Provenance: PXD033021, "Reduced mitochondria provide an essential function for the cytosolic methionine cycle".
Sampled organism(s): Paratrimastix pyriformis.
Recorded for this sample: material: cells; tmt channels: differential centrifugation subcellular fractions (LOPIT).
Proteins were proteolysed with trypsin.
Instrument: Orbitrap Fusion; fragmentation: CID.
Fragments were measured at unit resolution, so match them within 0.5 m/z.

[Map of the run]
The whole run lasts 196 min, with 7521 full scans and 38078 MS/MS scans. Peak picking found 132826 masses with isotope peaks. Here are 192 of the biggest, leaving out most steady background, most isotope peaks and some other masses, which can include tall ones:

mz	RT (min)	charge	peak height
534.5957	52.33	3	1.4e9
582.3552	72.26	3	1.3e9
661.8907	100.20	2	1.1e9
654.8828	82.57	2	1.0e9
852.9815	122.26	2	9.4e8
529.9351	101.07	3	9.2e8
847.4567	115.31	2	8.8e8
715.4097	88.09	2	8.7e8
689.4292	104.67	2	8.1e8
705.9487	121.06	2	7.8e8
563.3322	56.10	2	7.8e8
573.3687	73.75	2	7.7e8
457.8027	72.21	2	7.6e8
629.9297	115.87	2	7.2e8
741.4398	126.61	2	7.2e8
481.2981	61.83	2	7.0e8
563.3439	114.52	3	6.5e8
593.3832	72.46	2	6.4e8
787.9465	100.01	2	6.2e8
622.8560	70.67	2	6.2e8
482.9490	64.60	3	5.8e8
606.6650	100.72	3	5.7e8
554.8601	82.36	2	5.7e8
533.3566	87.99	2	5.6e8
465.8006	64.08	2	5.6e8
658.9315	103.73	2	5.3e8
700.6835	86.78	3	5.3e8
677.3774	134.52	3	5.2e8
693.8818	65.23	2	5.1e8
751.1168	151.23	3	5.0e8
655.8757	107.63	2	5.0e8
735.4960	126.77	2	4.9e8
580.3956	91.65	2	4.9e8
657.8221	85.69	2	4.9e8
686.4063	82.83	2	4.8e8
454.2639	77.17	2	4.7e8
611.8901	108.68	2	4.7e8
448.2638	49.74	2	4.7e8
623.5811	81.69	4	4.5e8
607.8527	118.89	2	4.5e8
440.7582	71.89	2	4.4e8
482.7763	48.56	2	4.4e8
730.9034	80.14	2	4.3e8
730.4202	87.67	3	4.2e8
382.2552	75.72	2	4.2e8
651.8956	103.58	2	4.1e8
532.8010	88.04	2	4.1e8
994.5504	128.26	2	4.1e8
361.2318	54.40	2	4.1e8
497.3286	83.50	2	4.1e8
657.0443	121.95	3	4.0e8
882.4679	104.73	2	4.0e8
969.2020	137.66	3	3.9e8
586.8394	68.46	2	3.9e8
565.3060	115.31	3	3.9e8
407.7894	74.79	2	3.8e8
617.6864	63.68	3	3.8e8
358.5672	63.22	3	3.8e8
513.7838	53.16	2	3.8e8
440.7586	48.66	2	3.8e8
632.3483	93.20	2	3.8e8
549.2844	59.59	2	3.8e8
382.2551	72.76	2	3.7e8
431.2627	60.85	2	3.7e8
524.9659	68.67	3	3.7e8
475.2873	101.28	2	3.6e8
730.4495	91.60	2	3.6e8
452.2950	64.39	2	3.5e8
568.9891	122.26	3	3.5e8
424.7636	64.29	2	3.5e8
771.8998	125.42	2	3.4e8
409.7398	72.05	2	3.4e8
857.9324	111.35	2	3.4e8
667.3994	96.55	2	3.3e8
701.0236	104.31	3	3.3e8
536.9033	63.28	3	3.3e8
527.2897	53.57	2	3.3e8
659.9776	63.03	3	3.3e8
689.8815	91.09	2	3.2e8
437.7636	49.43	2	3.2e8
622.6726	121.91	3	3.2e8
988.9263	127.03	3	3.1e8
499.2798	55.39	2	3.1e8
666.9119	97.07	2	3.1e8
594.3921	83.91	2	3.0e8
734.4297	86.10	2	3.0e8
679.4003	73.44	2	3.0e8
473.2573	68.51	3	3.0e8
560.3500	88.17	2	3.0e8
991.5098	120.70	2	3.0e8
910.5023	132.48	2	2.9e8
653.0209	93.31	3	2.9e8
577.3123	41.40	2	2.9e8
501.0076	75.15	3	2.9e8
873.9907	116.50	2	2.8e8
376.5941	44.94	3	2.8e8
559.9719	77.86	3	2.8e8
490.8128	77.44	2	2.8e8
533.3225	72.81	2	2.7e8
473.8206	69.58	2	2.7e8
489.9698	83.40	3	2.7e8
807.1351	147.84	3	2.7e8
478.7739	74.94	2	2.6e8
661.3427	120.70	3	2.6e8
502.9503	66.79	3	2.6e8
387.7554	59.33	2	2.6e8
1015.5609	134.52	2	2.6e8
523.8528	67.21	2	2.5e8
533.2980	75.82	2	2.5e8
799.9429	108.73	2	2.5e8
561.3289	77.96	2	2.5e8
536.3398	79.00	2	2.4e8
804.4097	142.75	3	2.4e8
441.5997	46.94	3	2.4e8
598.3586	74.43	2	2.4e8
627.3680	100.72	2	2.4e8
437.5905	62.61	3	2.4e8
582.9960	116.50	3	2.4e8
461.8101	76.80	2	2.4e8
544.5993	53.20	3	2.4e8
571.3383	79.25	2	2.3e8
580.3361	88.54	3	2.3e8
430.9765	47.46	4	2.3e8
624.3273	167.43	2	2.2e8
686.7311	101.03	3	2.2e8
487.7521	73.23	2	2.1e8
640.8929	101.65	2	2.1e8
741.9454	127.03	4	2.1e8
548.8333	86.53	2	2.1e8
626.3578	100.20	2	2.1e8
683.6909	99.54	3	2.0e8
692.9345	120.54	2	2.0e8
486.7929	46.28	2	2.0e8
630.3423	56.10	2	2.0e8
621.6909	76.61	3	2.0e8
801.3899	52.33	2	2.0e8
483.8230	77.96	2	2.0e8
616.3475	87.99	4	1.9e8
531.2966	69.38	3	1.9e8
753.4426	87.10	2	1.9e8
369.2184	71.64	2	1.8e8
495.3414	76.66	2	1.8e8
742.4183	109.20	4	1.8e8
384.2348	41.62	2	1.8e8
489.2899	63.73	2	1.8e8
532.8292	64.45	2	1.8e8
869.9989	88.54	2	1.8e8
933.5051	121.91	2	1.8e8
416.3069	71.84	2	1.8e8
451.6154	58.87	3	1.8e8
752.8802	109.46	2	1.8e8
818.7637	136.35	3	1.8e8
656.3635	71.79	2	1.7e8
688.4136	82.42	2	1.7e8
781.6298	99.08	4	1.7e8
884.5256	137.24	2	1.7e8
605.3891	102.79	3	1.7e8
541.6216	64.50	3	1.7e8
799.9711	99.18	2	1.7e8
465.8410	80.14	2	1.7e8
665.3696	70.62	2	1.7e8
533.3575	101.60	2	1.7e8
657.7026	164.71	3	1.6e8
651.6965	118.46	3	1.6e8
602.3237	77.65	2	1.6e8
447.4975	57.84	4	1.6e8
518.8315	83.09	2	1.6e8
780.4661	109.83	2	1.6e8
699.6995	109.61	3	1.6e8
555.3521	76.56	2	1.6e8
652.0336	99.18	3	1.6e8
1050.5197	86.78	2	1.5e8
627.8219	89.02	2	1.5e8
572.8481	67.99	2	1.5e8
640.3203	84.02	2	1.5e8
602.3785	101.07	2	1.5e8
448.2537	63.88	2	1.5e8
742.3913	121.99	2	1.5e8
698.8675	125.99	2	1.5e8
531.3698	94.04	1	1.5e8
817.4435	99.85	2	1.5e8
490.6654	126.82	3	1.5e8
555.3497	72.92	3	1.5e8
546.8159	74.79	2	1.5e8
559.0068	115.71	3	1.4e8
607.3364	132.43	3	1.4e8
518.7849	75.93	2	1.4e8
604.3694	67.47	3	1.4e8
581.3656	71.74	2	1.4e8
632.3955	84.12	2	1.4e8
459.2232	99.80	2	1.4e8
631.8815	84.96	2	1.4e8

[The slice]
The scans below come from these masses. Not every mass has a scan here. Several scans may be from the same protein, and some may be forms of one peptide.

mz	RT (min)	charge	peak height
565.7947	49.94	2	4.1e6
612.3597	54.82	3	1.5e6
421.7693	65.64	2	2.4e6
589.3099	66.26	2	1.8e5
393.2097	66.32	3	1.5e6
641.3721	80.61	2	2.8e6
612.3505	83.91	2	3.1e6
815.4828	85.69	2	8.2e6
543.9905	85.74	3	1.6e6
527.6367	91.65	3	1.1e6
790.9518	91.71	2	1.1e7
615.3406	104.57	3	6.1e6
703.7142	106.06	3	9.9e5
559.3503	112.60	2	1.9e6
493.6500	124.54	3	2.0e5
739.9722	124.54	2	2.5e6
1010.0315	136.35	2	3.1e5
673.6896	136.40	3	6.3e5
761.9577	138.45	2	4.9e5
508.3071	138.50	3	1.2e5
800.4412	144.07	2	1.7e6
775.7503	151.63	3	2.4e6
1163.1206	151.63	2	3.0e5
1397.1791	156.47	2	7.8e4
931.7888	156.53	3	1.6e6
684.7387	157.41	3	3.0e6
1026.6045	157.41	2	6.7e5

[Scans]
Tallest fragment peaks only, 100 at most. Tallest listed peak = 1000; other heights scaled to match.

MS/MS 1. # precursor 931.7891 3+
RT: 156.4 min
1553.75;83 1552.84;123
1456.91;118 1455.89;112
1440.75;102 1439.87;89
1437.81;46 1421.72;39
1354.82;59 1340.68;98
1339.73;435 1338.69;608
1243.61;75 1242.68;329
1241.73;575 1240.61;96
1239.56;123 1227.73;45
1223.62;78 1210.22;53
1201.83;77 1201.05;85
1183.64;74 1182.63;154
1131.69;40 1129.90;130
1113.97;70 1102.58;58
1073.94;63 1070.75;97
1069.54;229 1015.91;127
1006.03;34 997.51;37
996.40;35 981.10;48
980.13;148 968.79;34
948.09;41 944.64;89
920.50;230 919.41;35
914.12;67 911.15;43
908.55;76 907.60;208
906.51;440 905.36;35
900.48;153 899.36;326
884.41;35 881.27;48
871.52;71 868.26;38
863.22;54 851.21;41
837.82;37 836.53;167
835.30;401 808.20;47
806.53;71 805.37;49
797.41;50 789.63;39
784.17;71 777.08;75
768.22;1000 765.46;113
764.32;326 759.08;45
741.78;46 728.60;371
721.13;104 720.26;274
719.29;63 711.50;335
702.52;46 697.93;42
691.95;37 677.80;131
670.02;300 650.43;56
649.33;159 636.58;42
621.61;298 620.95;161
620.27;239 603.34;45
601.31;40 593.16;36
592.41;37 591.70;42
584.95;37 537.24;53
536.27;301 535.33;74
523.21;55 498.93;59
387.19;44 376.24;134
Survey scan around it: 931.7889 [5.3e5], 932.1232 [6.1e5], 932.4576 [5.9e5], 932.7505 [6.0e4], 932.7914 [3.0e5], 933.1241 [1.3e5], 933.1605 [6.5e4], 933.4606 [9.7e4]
Candidate peptides: {"[TMT6plex]-EFDYDPWGVTLN[Deamidated]GYAADLC[Carbamidomethyl]K[TMT6plex]": "95%"}
From: CBL-interacting protein kinase 23 (PAPYR_619, A0ABQ8UU28)
Ion assignments: 376.24 y1 | 536.27 y2 | 537.24 y2+i | 603.34 b3-H2O | 620.27 b8(2+) | 649.33 y3 | 650.43 y3+i | 670.02 b9(2+) | 677.80 y10(2+) | 711.50 b10-H2O(2+) | 720.26 b10(2+) | 728.60 y11(2+) | 764.32 y4 | 765.46 y4+i | 768.22 b11-H2O(2+) | 806.53 y13(2+) | 835.30 y5 | 899.36 b5 or y14(2+) | 906.51 y6 | 907.60 y6+i | 944.64 b14(2+) | 948.09 y15(2+) | 980.13 b15(2+) | 996.40 b6 | 1015.91 b16(2+) | 1069.54 y7 | 1129.90 b18(2+) | 1182.63 b7 | 1183.64 b7+i | 1223.62 y9-H2O | 1239.56 b8 | 1240.61 b8+i | 1241.73 y9 | 1242.68 y9+i | 1338.69 b9 | 1339.73 b9+i | 1354.82 y10 | 1439.87 b10 | 1455.89 y11 | 1456.91 y11+i | 1552.84 b11 | 1553.75 b11+i

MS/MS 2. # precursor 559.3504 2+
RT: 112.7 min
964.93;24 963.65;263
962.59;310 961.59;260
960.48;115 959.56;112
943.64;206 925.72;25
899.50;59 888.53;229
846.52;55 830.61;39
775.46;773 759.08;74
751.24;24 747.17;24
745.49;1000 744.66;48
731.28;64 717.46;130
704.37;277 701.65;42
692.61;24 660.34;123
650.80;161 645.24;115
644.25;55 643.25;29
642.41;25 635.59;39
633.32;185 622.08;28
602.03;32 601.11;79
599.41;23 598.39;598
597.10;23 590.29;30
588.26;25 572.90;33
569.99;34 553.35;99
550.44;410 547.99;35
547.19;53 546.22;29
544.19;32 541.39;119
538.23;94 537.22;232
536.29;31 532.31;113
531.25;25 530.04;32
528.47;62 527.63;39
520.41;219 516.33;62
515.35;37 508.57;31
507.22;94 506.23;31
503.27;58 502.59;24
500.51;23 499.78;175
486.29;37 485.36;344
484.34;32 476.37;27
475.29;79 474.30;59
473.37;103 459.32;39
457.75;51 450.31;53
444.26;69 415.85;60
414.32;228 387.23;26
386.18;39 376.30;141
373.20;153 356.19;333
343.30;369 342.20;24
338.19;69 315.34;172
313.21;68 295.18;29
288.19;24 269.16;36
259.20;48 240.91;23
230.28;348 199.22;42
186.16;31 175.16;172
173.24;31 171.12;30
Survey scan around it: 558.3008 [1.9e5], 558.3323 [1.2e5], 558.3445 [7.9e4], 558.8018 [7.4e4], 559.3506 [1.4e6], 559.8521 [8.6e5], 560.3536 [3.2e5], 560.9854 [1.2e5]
Candidate peptides: {"[TMT6plex]-LAALFPTR": "99%"}
From: SET domain-containing protein (PAPYR_1816, A0ABQ8UWG2)
Ion assignments: 175.16 y1 | 259.20 y2-NH3 | 315.34 a1 | 343.30 b1 | 356.19 y3-NH3 | 373.20 y3 | 414.32 b2 | 485.36 b3 | 486.29 b3+i | 503.27 y4-NH3 | 520.41 y4 | 550.44 parent-H2O(2+) | 598.39 b4 | 599.41 b4+i | 633.32 y5 | 704.37 y6 | 717.46 a5 | 745.49 b5 | 775.46 y7 | 943.64 b7

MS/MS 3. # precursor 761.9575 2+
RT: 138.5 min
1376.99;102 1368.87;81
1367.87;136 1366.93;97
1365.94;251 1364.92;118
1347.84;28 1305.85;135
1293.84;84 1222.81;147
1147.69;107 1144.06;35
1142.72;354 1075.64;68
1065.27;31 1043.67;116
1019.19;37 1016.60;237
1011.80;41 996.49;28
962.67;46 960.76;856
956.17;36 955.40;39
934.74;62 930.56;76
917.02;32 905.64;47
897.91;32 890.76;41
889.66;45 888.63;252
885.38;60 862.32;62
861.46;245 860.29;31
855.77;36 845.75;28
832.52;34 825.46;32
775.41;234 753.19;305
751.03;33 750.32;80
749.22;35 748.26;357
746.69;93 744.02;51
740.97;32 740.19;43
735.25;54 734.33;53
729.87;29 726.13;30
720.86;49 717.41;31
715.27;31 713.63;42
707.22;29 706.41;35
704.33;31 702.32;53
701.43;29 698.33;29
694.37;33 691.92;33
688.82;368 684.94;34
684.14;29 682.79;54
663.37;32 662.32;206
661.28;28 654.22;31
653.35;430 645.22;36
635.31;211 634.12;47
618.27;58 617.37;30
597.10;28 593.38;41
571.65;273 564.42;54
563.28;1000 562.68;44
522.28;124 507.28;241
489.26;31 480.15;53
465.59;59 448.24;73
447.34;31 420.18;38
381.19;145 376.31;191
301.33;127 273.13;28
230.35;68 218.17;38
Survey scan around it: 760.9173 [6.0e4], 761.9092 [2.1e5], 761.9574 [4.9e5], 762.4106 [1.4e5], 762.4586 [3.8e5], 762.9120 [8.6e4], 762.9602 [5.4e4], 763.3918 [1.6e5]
Candidate peptides: {"[TMT6plex]-AFDVLLQMK[TMT6plex]": "99%"}
From: Radial spoke protein 7 (PAPYR_8777, A0ABQ8UDY9)
Ion assignments: 273.13 a1 | 301.33 b1 | 376.31 y1 | 420.18 a2 | 448.24 b2 | 489.26 y2-H2O | 507.28 y2 | 563.28 b3 | 564.42 b3+i | 617.37 y3-H2O | 635.31 y3 | 662.32 b4 | 663.37 b4+i | 748.26 y4 | 749.22 y4+i | 753.19 parent-H2O(2+) | 775.41 b5 | 861.46 y5 | 862.32 y5+i | 888.63 b6 | 889.66 b6+i | 960.76 y6 | 1016.60 b7 | 1075.64 y7 | 1147.69 b8 | 1222.81 y8

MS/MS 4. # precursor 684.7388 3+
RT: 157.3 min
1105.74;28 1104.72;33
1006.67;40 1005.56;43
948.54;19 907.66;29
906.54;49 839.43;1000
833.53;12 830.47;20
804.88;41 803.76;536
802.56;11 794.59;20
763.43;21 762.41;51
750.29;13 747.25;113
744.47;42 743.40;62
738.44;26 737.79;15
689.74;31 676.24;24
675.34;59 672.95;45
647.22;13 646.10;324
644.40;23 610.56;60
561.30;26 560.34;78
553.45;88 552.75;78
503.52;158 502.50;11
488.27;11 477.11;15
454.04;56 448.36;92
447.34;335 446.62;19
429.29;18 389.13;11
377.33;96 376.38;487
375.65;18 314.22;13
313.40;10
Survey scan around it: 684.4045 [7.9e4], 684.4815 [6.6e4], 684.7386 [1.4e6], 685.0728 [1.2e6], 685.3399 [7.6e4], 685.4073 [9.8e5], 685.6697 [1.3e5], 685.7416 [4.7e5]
Candidate peptides: {"[TMT6plex]-TSLIVYVVDASDLAK[TMT6plex]": "99%"}
From: Tubulin binding cofactor C (PAPYR_293, A0ABQ8UVC7)
Ion assignments: 376.38 y1 | 377.33 y1+i | 447.34 y2 | 448.36 y2+i | 503.52 b7(2+) | 552.75 b8(2+) | 560.34 y3 | 561.30 y3+i | 610.56 b9(2+) | 644.40 b4 | 646.10 b10(2+) | 675.34 y4 | 676.24 y4+i | 743.40 b5 | 747.25 b12(2+) | 762.41 y5 | 763.43 y5+i | 803.76 b13(2+) | 839.43 b14(2+) | 906.54 b6 | 907.66 b6+i | 1005.56 b7 | 1104.72 b8 | 1105.74 b8+i

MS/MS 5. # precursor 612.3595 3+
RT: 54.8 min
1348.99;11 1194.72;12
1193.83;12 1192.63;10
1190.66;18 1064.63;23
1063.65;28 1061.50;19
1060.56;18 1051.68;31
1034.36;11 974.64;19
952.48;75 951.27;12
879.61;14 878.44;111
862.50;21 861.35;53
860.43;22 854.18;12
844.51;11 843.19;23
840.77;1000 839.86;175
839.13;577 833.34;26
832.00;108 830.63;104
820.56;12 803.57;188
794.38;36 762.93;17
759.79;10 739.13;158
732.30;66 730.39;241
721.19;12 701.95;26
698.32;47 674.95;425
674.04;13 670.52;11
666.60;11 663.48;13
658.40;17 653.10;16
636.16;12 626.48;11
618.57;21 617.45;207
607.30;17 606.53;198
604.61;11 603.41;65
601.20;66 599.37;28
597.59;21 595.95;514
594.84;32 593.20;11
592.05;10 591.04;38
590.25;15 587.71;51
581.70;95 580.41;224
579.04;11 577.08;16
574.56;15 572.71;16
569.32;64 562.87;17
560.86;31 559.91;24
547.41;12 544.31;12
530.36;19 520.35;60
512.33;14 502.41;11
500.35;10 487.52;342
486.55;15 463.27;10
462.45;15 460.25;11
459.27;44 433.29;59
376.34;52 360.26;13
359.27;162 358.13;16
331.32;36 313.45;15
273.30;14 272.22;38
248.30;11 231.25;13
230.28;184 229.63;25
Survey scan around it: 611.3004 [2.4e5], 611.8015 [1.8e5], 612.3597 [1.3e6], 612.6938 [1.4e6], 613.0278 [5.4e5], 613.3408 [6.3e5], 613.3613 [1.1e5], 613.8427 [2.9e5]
Candidate peptides: {"[TMT6plex]-EQPNYK[TMT6plex]PSGK[TMT6plex]": "99%"}
From: Smad nuclear-interacting protein 1 (PAPYR_4393, A0ABQ8UNQ1)
Ion assignments: 331.32 a1 | 359.27 b1 | 360.26 b1+i | 376.34 y1 | 433.29 y2 | 459.27 a2 | 520.35 y3 | 569.32 y6(2+) | 599.37 y4-H2O | 606.53 parent-H2O(3+) | 617.45 y4 | 618.57 y4+i | 674.95 y8(2+) | 698.32 b4 | 701.95 b8(2+) | 739.13 y9(2+) | 861.35 b5 | 862.50 b5+i

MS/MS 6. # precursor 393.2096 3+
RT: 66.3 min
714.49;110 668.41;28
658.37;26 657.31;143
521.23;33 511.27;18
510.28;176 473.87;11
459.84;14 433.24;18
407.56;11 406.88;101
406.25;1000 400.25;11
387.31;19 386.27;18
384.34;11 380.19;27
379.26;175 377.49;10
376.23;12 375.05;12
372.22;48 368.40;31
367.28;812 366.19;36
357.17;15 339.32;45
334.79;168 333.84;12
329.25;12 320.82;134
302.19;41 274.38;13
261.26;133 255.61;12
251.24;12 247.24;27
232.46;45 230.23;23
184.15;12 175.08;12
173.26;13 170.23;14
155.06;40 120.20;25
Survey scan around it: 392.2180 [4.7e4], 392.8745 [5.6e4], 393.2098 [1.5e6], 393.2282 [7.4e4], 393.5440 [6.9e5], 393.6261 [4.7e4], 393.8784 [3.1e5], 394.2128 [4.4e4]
Candidate peptides: {"[TMT6plex]-HPGFMFGR": "99%"}
From: Smad nuclear-interacting protein 1 (PAPYR_4393, A0ABQ8UNQ1)
Ion assignments: 120.20 F immonium | 261.26 b3(2+) | 320.82 y5-NH3(2+) | 334.79 b4(2+) | 339.32 a1 | 367.28 b1 | 368.40 b1+i | 379.26 y3 | 380.19 y3+i | 406.25 y7(2+) | 510.28 y4 | 511.27 y4+i | 521.23 b3 | 657.31 y5 | 658.37 y5+i | 668.41 b4 | 714.49 y6

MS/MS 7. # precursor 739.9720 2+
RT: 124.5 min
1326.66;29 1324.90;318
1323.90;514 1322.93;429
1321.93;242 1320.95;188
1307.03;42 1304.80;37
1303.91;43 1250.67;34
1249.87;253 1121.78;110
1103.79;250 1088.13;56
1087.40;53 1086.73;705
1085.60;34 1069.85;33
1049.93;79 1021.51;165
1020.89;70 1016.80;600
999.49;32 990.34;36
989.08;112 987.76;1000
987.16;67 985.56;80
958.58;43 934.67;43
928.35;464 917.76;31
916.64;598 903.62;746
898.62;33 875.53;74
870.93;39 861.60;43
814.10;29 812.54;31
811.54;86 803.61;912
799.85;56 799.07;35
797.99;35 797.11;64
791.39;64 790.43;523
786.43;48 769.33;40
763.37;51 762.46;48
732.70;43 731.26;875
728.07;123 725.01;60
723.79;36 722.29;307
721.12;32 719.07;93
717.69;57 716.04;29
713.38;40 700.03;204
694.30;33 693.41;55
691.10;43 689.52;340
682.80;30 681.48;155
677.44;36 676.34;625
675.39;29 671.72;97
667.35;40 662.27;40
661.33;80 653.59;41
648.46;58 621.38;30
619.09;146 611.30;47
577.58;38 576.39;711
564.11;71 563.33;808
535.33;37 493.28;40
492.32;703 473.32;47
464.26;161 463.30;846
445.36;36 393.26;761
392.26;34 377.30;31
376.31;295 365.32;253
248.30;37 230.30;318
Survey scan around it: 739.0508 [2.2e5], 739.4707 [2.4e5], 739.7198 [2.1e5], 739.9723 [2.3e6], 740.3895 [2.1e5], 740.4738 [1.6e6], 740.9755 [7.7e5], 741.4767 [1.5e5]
Candidate peptides: {"[TMT6plex]-YVALNLLSK[TMT6plex]": "99%"}
From: AP-1 complex subunit gamma (PAPYR_5154, A0ABQ8UI29)
Ion assignments: 365.32 a1 | 376.31 y1 | 377.30 y1+i | 393.26 b1 | 445.36 y2-H2O | 463.30 y2 | 492.32 b2 | 493.28 b2+i | 535.33 a3 | 563.33 b3 | 576.39 y3 | 577.58 y3+i | 648.46 a4 | 676.34 b4 | 677.44 b4+i | 689.52 y4 | 731.26 parent-H2O(2+) | 762.46 a5 | 790.43 b5 | 791.39 b5+i | 803.61 y5 | 898.62 y6-H2O | 903.62 b6 | 916.64 y6 | 917.76 y6+i | 987.76 y7 | 1016.80 b7 | 1085.60 b8-H2O | 1086.73 y8 | 1103.79 b8

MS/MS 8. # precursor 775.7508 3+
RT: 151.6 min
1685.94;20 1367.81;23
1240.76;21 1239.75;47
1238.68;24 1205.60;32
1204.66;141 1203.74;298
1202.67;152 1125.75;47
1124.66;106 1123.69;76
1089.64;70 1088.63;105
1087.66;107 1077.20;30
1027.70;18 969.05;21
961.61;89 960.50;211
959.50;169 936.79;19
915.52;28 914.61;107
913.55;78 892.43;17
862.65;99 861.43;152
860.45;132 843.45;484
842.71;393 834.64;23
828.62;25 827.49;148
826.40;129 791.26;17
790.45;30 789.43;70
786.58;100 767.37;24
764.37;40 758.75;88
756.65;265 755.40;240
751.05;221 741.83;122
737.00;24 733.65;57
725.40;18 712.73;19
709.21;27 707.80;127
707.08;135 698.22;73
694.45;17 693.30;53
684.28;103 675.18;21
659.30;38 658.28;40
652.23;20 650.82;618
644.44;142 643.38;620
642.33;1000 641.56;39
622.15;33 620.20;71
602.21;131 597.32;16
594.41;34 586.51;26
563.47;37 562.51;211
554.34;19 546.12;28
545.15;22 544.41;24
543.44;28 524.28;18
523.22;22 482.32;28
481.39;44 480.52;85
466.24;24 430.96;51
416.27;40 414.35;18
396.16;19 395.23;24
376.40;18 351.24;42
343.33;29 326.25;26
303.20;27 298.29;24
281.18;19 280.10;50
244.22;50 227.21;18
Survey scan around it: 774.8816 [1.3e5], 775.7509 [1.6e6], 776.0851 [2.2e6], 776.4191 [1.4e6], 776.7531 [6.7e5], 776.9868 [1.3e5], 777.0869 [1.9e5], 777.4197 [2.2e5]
Candidate peptides: {"[TMT6plex]-EALDMAVQDPLSALPELQR": "99%"}
From: Tetratricopeptide TPR1 (PAPYR_3077, A0ABQ8UQU7)
Ion assignments: 303.20 y2 | 416.27 y3 | 480.52 b7(2+) | 543.44 b3 | 545.15 y4 | 562.51 y10(2+) | 602.21 b9(2+) | 642.33 y5 | 650.82 b10(2+) | 658.28 b4 | 684.28 y12(2+) | 707.08 b11(2+) | 733.65 y13(2+) | 741.83 b12-H2O(2+) or b12-NH3(2+) | 755.40 y6 | 789.43 b5 | 790.45 b5+i | 826.40 y7 | 834.64 y15(2+) | 842.71 b14(2+) | 843.45 b6-NH3 | 860.45 b6 | 913.55 y8 | 959.50 b7 | 1087.66 b8 | 1123.69 y10 | 1202.67 b9 | 1238.68 y11

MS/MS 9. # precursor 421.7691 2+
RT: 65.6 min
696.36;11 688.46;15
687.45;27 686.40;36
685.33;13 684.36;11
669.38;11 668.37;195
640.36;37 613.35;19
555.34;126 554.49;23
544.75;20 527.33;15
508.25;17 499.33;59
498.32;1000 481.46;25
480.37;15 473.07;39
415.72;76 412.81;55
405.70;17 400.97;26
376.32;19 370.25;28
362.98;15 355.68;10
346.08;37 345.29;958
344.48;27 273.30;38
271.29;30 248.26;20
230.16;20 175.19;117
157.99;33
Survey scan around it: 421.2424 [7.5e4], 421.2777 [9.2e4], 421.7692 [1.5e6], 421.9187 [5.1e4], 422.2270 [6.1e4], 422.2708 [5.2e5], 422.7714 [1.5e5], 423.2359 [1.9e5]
Candidate peptides: unassigned

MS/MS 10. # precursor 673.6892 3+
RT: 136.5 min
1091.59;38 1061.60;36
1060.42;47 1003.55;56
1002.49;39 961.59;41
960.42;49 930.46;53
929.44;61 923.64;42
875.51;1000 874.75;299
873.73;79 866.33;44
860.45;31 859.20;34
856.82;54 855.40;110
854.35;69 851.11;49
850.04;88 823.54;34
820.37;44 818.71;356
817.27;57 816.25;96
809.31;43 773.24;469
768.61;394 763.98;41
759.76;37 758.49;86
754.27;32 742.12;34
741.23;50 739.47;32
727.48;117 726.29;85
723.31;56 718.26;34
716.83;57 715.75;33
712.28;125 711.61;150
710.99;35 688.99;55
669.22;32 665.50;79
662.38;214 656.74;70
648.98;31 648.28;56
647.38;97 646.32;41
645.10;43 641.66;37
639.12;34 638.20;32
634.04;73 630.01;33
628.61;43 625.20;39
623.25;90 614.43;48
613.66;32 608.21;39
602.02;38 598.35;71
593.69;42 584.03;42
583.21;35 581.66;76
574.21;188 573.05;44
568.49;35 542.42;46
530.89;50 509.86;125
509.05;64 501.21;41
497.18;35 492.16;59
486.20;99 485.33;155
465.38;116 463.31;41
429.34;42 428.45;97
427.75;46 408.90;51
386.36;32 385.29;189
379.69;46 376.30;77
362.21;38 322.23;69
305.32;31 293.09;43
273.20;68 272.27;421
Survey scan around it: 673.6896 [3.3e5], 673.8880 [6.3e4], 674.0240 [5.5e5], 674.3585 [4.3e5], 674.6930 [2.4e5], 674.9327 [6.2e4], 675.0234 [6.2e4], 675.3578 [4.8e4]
Candidate peptides: {"[TMT6plex]-AQPTNIYEFGAIYFR": "90%"}
From: Radial spoke protein 7 (PAPYR_8777, A0ABQ8UDY9)
Ion assignments: 322.23 y2 | 485.33 y3 | 574.21 b8(2+) or y9-H2O(2+) | 598.35 y4 | 647.38 b9(2+) | 711.61 b11(2+) | 726.29 y6 | 1002.49 y8

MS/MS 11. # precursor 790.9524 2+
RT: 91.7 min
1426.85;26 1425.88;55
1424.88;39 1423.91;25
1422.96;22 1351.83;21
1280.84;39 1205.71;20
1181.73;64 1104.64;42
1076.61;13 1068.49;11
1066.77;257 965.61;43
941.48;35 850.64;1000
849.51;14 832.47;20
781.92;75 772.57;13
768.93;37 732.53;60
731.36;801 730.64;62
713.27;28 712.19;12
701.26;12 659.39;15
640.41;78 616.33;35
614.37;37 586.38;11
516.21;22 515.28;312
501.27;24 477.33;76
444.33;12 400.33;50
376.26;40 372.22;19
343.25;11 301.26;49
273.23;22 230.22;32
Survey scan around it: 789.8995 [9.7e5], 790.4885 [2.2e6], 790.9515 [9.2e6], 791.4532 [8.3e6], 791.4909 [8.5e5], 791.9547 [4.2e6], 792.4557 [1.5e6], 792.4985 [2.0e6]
Candidate peptides: {"[TMT6plex]-AVDTDPLYTK[TMT6plex]": "99%"}
From: CBL-interacting protein kinase 23 (PAPYR_619, A0ABQ8UU28)
Ion assignments: 273.23 a1 | 301.26 b1 | 376.26 y1 | 400.33 b2 | 477.33 y2 | 515.28 b3 | 516.21 b3+i | 616.33 b4 | 640.41 y3 | 713.27 b5-H2O | 731.36 b5 | 732.53 b5+i | 781.92 parent-H2O(2+) | 850.64 y5 | 941.48 b7 | 965.61 y6 | 1066.77 y7 | 1104.64 b8 | 1181.73 y8 | 1205.71 b9 | 1280.84 y9

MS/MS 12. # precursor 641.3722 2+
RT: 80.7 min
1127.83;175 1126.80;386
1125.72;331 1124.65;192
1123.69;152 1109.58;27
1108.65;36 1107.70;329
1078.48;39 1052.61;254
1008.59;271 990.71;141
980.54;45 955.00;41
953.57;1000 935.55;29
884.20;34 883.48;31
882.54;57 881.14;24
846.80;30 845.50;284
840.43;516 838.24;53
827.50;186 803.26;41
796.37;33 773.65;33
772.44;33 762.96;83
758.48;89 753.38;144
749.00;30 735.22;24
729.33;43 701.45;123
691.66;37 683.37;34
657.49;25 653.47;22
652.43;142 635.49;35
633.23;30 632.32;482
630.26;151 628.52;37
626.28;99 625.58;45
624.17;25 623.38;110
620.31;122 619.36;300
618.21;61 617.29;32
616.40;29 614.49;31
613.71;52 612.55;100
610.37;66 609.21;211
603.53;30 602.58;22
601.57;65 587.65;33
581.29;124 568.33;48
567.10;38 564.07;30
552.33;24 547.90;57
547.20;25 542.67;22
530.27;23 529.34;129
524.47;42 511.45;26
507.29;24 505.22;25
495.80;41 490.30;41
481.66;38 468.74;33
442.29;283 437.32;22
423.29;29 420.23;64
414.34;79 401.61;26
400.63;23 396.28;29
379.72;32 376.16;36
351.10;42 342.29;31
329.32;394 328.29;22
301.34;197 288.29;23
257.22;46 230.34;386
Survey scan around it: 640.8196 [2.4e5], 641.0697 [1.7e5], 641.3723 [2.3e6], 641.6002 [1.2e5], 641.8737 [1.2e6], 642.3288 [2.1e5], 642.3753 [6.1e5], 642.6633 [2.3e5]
Candidate peptides: {"[TMT6plex]-VLSTAGSYVR": "99%"}
From: AP-1 complex subunit gamma (PAPYR_5154, A0ABQ8UI29)
Ion assignments: 301.34 a1 | 329.32 b1 | 414.34 a2 | 420.23 y3-NH3 | 437.32 y3 | 442.29 b2 | 507.29 y4-NH3 | 511.45 b3-H2O | 529.34 b3 | 530.27 b3+i | 581.29 y5 | 632.32 parent-H2O(2+) | 652.43 y6 | 653.47 y6+i | 683.37 b5-H2O | 701.45 b5 | 753.38 y7 | 758.48 b6 | 827.50 b7-H2O | 840.43 y8 | 845.50 b7 | 935.55 y9-H2O | 953.57 y9 | 1008.59 b8 | 1107.70 b9 | 1108.65 b9+i

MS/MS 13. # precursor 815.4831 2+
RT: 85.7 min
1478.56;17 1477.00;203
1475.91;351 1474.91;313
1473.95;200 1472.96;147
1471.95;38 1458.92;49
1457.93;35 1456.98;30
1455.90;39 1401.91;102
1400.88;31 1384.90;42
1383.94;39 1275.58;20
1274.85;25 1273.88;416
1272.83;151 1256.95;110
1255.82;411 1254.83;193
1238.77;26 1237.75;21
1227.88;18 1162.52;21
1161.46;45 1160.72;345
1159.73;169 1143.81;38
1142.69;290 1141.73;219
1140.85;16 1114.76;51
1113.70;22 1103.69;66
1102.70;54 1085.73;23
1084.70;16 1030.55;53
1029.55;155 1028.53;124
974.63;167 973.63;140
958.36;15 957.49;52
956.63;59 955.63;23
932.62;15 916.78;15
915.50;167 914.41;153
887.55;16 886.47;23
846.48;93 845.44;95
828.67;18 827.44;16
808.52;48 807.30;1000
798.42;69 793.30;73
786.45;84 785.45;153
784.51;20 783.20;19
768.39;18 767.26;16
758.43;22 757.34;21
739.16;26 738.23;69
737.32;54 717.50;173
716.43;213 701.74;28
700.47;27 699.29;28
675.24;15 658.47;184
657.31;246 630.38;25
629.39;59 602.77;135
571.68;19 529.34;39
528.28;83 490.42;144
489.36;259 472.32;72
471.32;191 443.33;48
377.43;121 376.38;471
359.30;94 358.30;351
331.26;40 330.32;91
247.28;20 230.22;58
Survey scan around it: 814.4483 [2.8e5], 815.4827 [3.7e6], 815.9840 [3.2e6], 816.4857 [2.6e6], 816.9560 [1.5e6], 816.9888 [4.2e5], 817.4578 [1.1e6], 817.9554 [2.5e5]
Candidate peptides: {"[TMT6plex]-QLGEQENIIK[TMT6plex]": "99%"}
From: CBL-interacting protein kinase 23 (PAPYR_619, A0ABQ8UU28)
Ion assignments: 330.32 a1 | 358.30 b1 | 376.38 y1 | 377.43 y1+i | 443.33 a2 | 471.32 b2 | 489.36 y2 | 528.28 b3 | 529.34 b3+i | 629.39 a4 | 657.31 b4 | 716.43 y4 | 785.45 b5 | 786.45 b5+i | 807.30 parent-NH3(2+) | 845.44 y5 | 886.47 a6 | 914.41 b6 | 955.63 y6-H2O | 956.63 y6-NH3 | 973.63 y6 | 1028.53 b7 | 1085.73 y7-NH3 | 1102.70 y7 | 1113.70 a8 | 1141.73 b8 or y8-H2O | 1142.69 y8-NH3 | 1143.81 y8-NH3+i | 1159.73 y8 | 1237.75 b9-NH3 | 1254.83 b9 or y9-H2O | 1272.83 y9

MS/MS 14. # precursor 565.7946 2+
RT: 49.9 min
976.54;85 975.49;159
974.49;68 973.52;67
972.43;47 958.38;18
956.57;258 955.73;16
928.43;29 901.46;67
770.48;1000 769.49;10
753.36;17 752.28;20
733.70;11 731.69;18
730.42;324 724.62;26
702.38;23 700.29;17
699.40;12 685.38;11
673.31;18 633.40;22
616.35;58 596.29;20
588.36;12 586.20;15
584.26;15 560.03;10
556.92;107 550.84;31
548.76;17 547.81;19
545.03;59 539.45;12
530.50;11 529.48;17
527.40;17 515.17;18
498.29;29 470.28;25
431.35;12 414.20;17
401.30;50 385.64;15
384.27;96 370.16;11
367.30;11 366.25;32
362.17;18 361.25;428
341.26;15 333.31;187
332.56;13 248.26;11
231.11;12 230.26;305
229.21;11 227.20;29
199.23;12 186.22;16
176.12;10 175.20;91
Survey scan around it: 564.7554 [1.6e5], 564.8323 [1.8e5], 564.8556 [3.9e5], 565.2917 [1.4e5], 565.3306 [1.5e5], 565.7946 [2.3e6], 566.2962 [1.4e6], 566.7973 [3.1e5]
Candidate peptides: {"[TMT6plex]-MPSANPER": "99%"}
From: CBL-interacting protein kinase 23 (PAPYR_619, A0ABQ8UU28)
Ion assignments: 175.20 y1 | 333.31 a1 | 361.25 b1 | 362.17 b1+i | 384.27 y3-NH3 | 401.30 y3 | 498.29 y4-NH3 | 556.92 parent-H2O(2+) | 616.35 b4 | 702.38 a5 | 730.42 b5 | 770.48 y7 | 956.57 b7

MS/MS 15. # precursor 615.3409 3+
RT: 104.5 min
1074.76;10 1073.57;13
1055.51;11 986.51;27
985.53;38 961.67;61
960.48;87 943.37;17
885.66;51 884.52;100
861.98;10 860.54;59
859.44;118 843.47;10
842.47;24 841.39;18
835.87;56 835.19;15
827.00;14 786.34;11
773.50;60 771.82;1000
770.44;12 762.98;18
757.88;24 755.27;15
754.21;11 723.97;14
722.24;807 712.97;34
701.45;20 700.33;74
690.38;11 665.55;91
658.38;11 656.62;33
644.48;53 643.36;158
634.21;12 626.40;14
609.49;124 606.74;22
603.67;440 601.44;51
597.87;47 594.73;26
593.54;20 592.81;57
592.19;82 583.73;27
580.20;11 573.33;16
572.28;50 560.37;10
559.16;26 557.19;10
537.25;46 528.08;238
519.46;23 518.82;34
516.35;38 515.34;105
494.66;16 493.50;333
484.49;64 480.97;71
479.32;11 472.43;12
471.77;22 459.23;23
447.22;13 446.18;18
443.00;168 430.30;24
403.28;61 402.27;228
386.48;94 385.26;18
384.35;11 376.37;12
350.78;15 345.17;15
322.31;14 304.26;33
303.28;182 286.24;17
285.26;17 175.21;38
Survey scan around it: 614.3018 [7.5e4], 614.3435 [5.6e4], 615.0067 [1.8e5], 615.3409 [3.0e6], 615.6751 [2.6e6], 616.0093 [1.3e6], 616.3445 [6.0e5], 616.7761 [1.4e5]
Candidate peptides: {"[TMT6plex]-NDIAGALTSEQLVQR": "99%"}
From: Tubulin binding cofactor C (PAPYR_293, A0ABQ8UVC7)
Ion assignments: 175.21 y1 | 303.28 y2 | 386.48 b6(2+) or y6(2+) | 402.27 y3 | 403.28 y3+i | 430.30 y7(2+) | 443.00 b7(2+) | 459.23 b2 | 471.77 y8-H2O(2+) | 480.97 y8(2+) | 493.50 b8(2+) | 515.34 y4 | 516.35 y4+i | 572.28 b3 | 573.33 b3+i | 592.19 b10-H2O(2+) or y11-H2O(2+) | 609.49 parent-H2O(3+) | 643.36 y5 or b4 | 665.55 b11(2+) | 700.33 b5 | 701.45 b5+i | 712.97 b12-H2O(2+) | 722.24 b12(2+) | 771.82 b13(2+) | 842.47 y7-NH3 | 843.47 y7-NH3+i | 859.44 y7 | 860.54 y7+i | 884.52 b7 | 885.66 b7+i | 960.48 y8 | 961.67 y8+i | 985.53 b8 | 986.51 b8+i

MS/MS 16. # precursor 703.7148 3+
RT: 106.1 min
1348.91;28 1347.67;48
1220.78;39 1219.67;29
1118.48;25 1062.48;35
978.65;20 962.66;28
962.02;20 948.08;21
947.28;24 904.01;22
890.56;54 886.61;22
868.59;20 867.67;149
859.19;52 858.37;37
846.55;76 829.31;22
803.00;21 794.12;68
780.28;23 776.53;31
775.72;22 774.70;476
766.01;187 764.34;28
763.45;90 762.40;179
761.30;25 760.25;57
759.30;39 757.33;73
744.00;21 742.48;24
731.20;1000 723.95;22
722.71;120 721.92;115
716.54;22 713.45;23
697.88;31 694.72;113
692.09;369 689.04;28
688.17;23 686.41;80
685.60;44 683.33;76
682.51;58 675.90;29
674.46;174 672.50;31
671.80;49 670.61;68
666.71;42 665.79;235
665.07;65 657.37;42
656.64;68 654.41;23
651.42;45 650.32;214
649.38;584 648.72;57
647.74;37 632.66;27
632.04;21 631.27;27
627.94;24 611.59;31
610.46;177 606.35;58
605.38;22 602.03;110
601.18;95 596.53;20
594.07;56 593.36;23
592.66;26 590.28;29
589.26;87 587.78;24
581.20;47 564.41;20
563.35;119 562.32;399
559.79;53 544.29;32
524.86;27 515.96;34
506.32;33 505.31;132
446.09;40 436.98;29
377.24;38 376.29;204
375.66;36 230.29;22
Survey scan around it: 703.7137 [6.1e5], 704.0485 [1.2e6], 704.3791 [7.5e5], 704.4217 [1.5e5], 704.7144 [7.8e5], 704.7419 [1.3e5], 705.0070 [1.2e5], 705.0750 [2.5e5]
Candidate peptides: {"[TMT6plex]-LMDLGSTNGTQISGEK[TMT6plex]": "99%"}
From: Smad nuclear-interacting protein 1 (PAPYR_4393, A0ABQ8UNQ1)
Ion assignments: 376.29 y1 | 377.24 y1+i | 505.31 y2 | 506.32 y2+i | 524.86 y8(2+) | 544.29 y3-H2O | 559.79 b9(2+) | 562.32 y3 | 563.35 y3+i | 589.26 b3 | 590.28 b3+i | 601.18 b10-H2O(2+) | 610.46 b10(2+) | 649.38 y4 | 650.32 y4+i | 665.79 b11-H2O(2+) or b11-NH3(2+) | 674.46 b11(2+) | 675.90 y11(2+) | 721.92 b12-H2O(2+) | 731.20 b12(2+) | 762.40 y5 | 763.45 y5+i | 774.70 b13(2+) | 846.55 b6 | 867.67 b15(2+) | 890.56 y6 | 1118.48 b9 | 1219.67 b10 | 1347.67 b11

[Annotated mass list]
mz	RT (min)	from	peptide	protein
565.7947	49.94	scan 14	[TMT6plex]-MPSANPER	CBL-interacting protein kinase 23 (A0ABQ8UU28)
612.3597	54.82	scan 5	[TMT6plex]-EQPNYK[TMT6plex]PSGK[TMT6plex]	Smad nuclear-interacting protein 1 (A0ABQ8UNQ1)
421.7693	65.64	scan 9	no label	-
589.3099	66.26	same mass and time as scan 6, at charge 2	[TMT6plex]-HPGFMFGR	Smad nuclear-interacting protein 1 (A0ABQ8UNQ1)
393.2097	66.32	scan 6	[TMT6plex]-HPGFMFGR	Smad nuclear-interacting protein 1 (A0ABQ8UNQ1)
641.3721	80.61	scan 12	[TMT6plex]-VLSTAGSYVR	AP-1 complex subunit gamma (A0ABQ8UI29)
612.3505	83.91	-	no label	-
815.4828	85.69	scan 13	[TMT6plex]-QLGEQENIIK[TMT6plex]	CBL-interacting protein kinase 23 (A0ABQ8UU28)
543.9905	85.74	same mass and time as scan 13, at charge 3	[TMT6plex]-QLGEQENIIK[TMT6plex]	CBL-interacting protein kinase 23 (A0ABQ8UU28)
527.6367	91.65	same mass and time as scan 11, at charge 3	[TMT6plex]-AVDTDPLYTK[TMT6plex]	CBL-interacting protein kinase 23 (A0ABQ8UU28)
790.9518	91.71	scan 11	[TMT6plex]-AVDTDPLYTK[TMT6plex]	CBL-interacting protein kinase 23 (A0ABQ8UU28)
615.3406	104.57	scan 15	[TMT6plex]-NDIAGALTSEQLVQR	Tubulin binding cofactor C (A0ABQ8UVC7)
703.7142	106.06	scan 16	[TMT6plex]-LMDLGSTNGTQISGEK[TMT6plex]	Smad nuclear-interacting protein 1 (A0ABQ8UNQ1)
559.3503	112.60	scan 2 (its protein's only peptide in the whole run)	[TMT6plex]-LAALFPTR	SET domain-containing protein (A0ABQ8UWG2) (rests on one peptide)
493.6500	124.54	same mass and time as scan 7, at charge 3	[TMT6plex]-YVALNLLSK[TMT6plex]	AP-1 complex subunit gamma (A0ABQ8UI29)
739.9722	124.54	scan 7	[TMT6plex]-YVALNLLSK[TMT6plex]	AP-1 complex subunit gamma (A0ABQ8UI29)
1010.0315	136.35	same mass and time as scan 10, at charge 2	[TMT6plex]-AQPTNIYEFGAIYFR	Radial spoke protein 7 (A0ABQ8UDY9)
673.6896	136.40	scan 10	[TMT6plex]-AQPTNIYEFGAIYFR	Radial spoke protein 7 (A0ABQ8UDY9)
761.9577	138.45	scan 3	[TMT6plex]-AFDVLLQMK[TMT6plex]	Radial spoke protein 7 (A0ABQ8UDY9)
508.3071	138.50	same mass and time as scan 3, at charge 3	[TMT6plex]-AFDVLLQMK[TMT6plex]	Radial spoke protein 7 (A0ABQ8UDY9)
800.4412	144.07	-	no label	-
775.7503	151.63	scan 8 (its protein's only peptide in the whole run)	[TMT6plex]-EALDMAVQDPLSALPELQR	Tetratricopeptide TPR1 (A0ABQ8UQU7) (rests on one peptide)
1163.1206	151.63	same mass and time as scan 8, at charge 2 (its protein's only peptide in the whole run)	[TMT6plex]-EALDMAVQDPLSALPELQR	Tetratricopeptide TPR1 (A0ABQ8UQU7) (rests on one peptide)
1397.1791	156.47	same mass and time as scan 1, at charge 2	[TMT6plex]-EFDYDPWGVTLN[Deamidated]GYAADLC[Carbamidomethyl]K[TMT6plex]	CBL-interacting protein kinase 23 (A0ABQ8UU28)
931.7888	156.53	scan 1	[TMT6plex]-EFDYDPWGVTLN[Deamidated]GYAADLC[Carbamidomethyl]K[TMT6plex]	CBL-interacting protein kinase 23 (A0ABQ8UU28)
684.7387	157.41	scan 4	[TMT6plex]-TSLIVYVVDASDLAK[TMT6plex]	Tubulin binding cofactor C (A0ABQ8UVC7)
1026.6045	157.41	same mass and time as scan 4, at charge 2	[TMT6plex]-TSLIVYVVDASDLAK[TMT6plex]	Tubulin binding cofactor C (A0ABQ8UVC7)

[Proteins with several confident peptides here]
- Scans 1, 11, 13 and 14: 4 peptides of CBL-interacting protein kinase 23 (PAPYR_619, A0ABQ8UU28). These scans cover residues 239-248, 386-395, 400-419 and 572-579 of its 621 residues.
- Scans 3 and 10: 2 peptides of Radial spoke protein 7 (PAPYR_8777, A0ABQ8UDY9). These scans cover residues 25-39 and 403-411 of its 418 residues.
- Scans 4 and 15: 2 peptides of Tubulin binding cofactor C (PAPYR_293, A0ABQ8UVC7). These scans cover residues 391-405 and 435-449 of its 1315 residues.
- Scans 5, 6 and 16: 3 peptides of Smad nuclear-interacting protein 1 (PAPYR_4393, A0ABQ8UNQ1). These scans cover residues 23-32, 79-86 and 129-144 of its 270 residues.
- Scans 7 and 12: 2 peptides of AP-1 complex subunit gamma (PAPYR_5154, A0ABQ8UI29). These scans cover residues 367-375 and 466-475 of its 689 residues.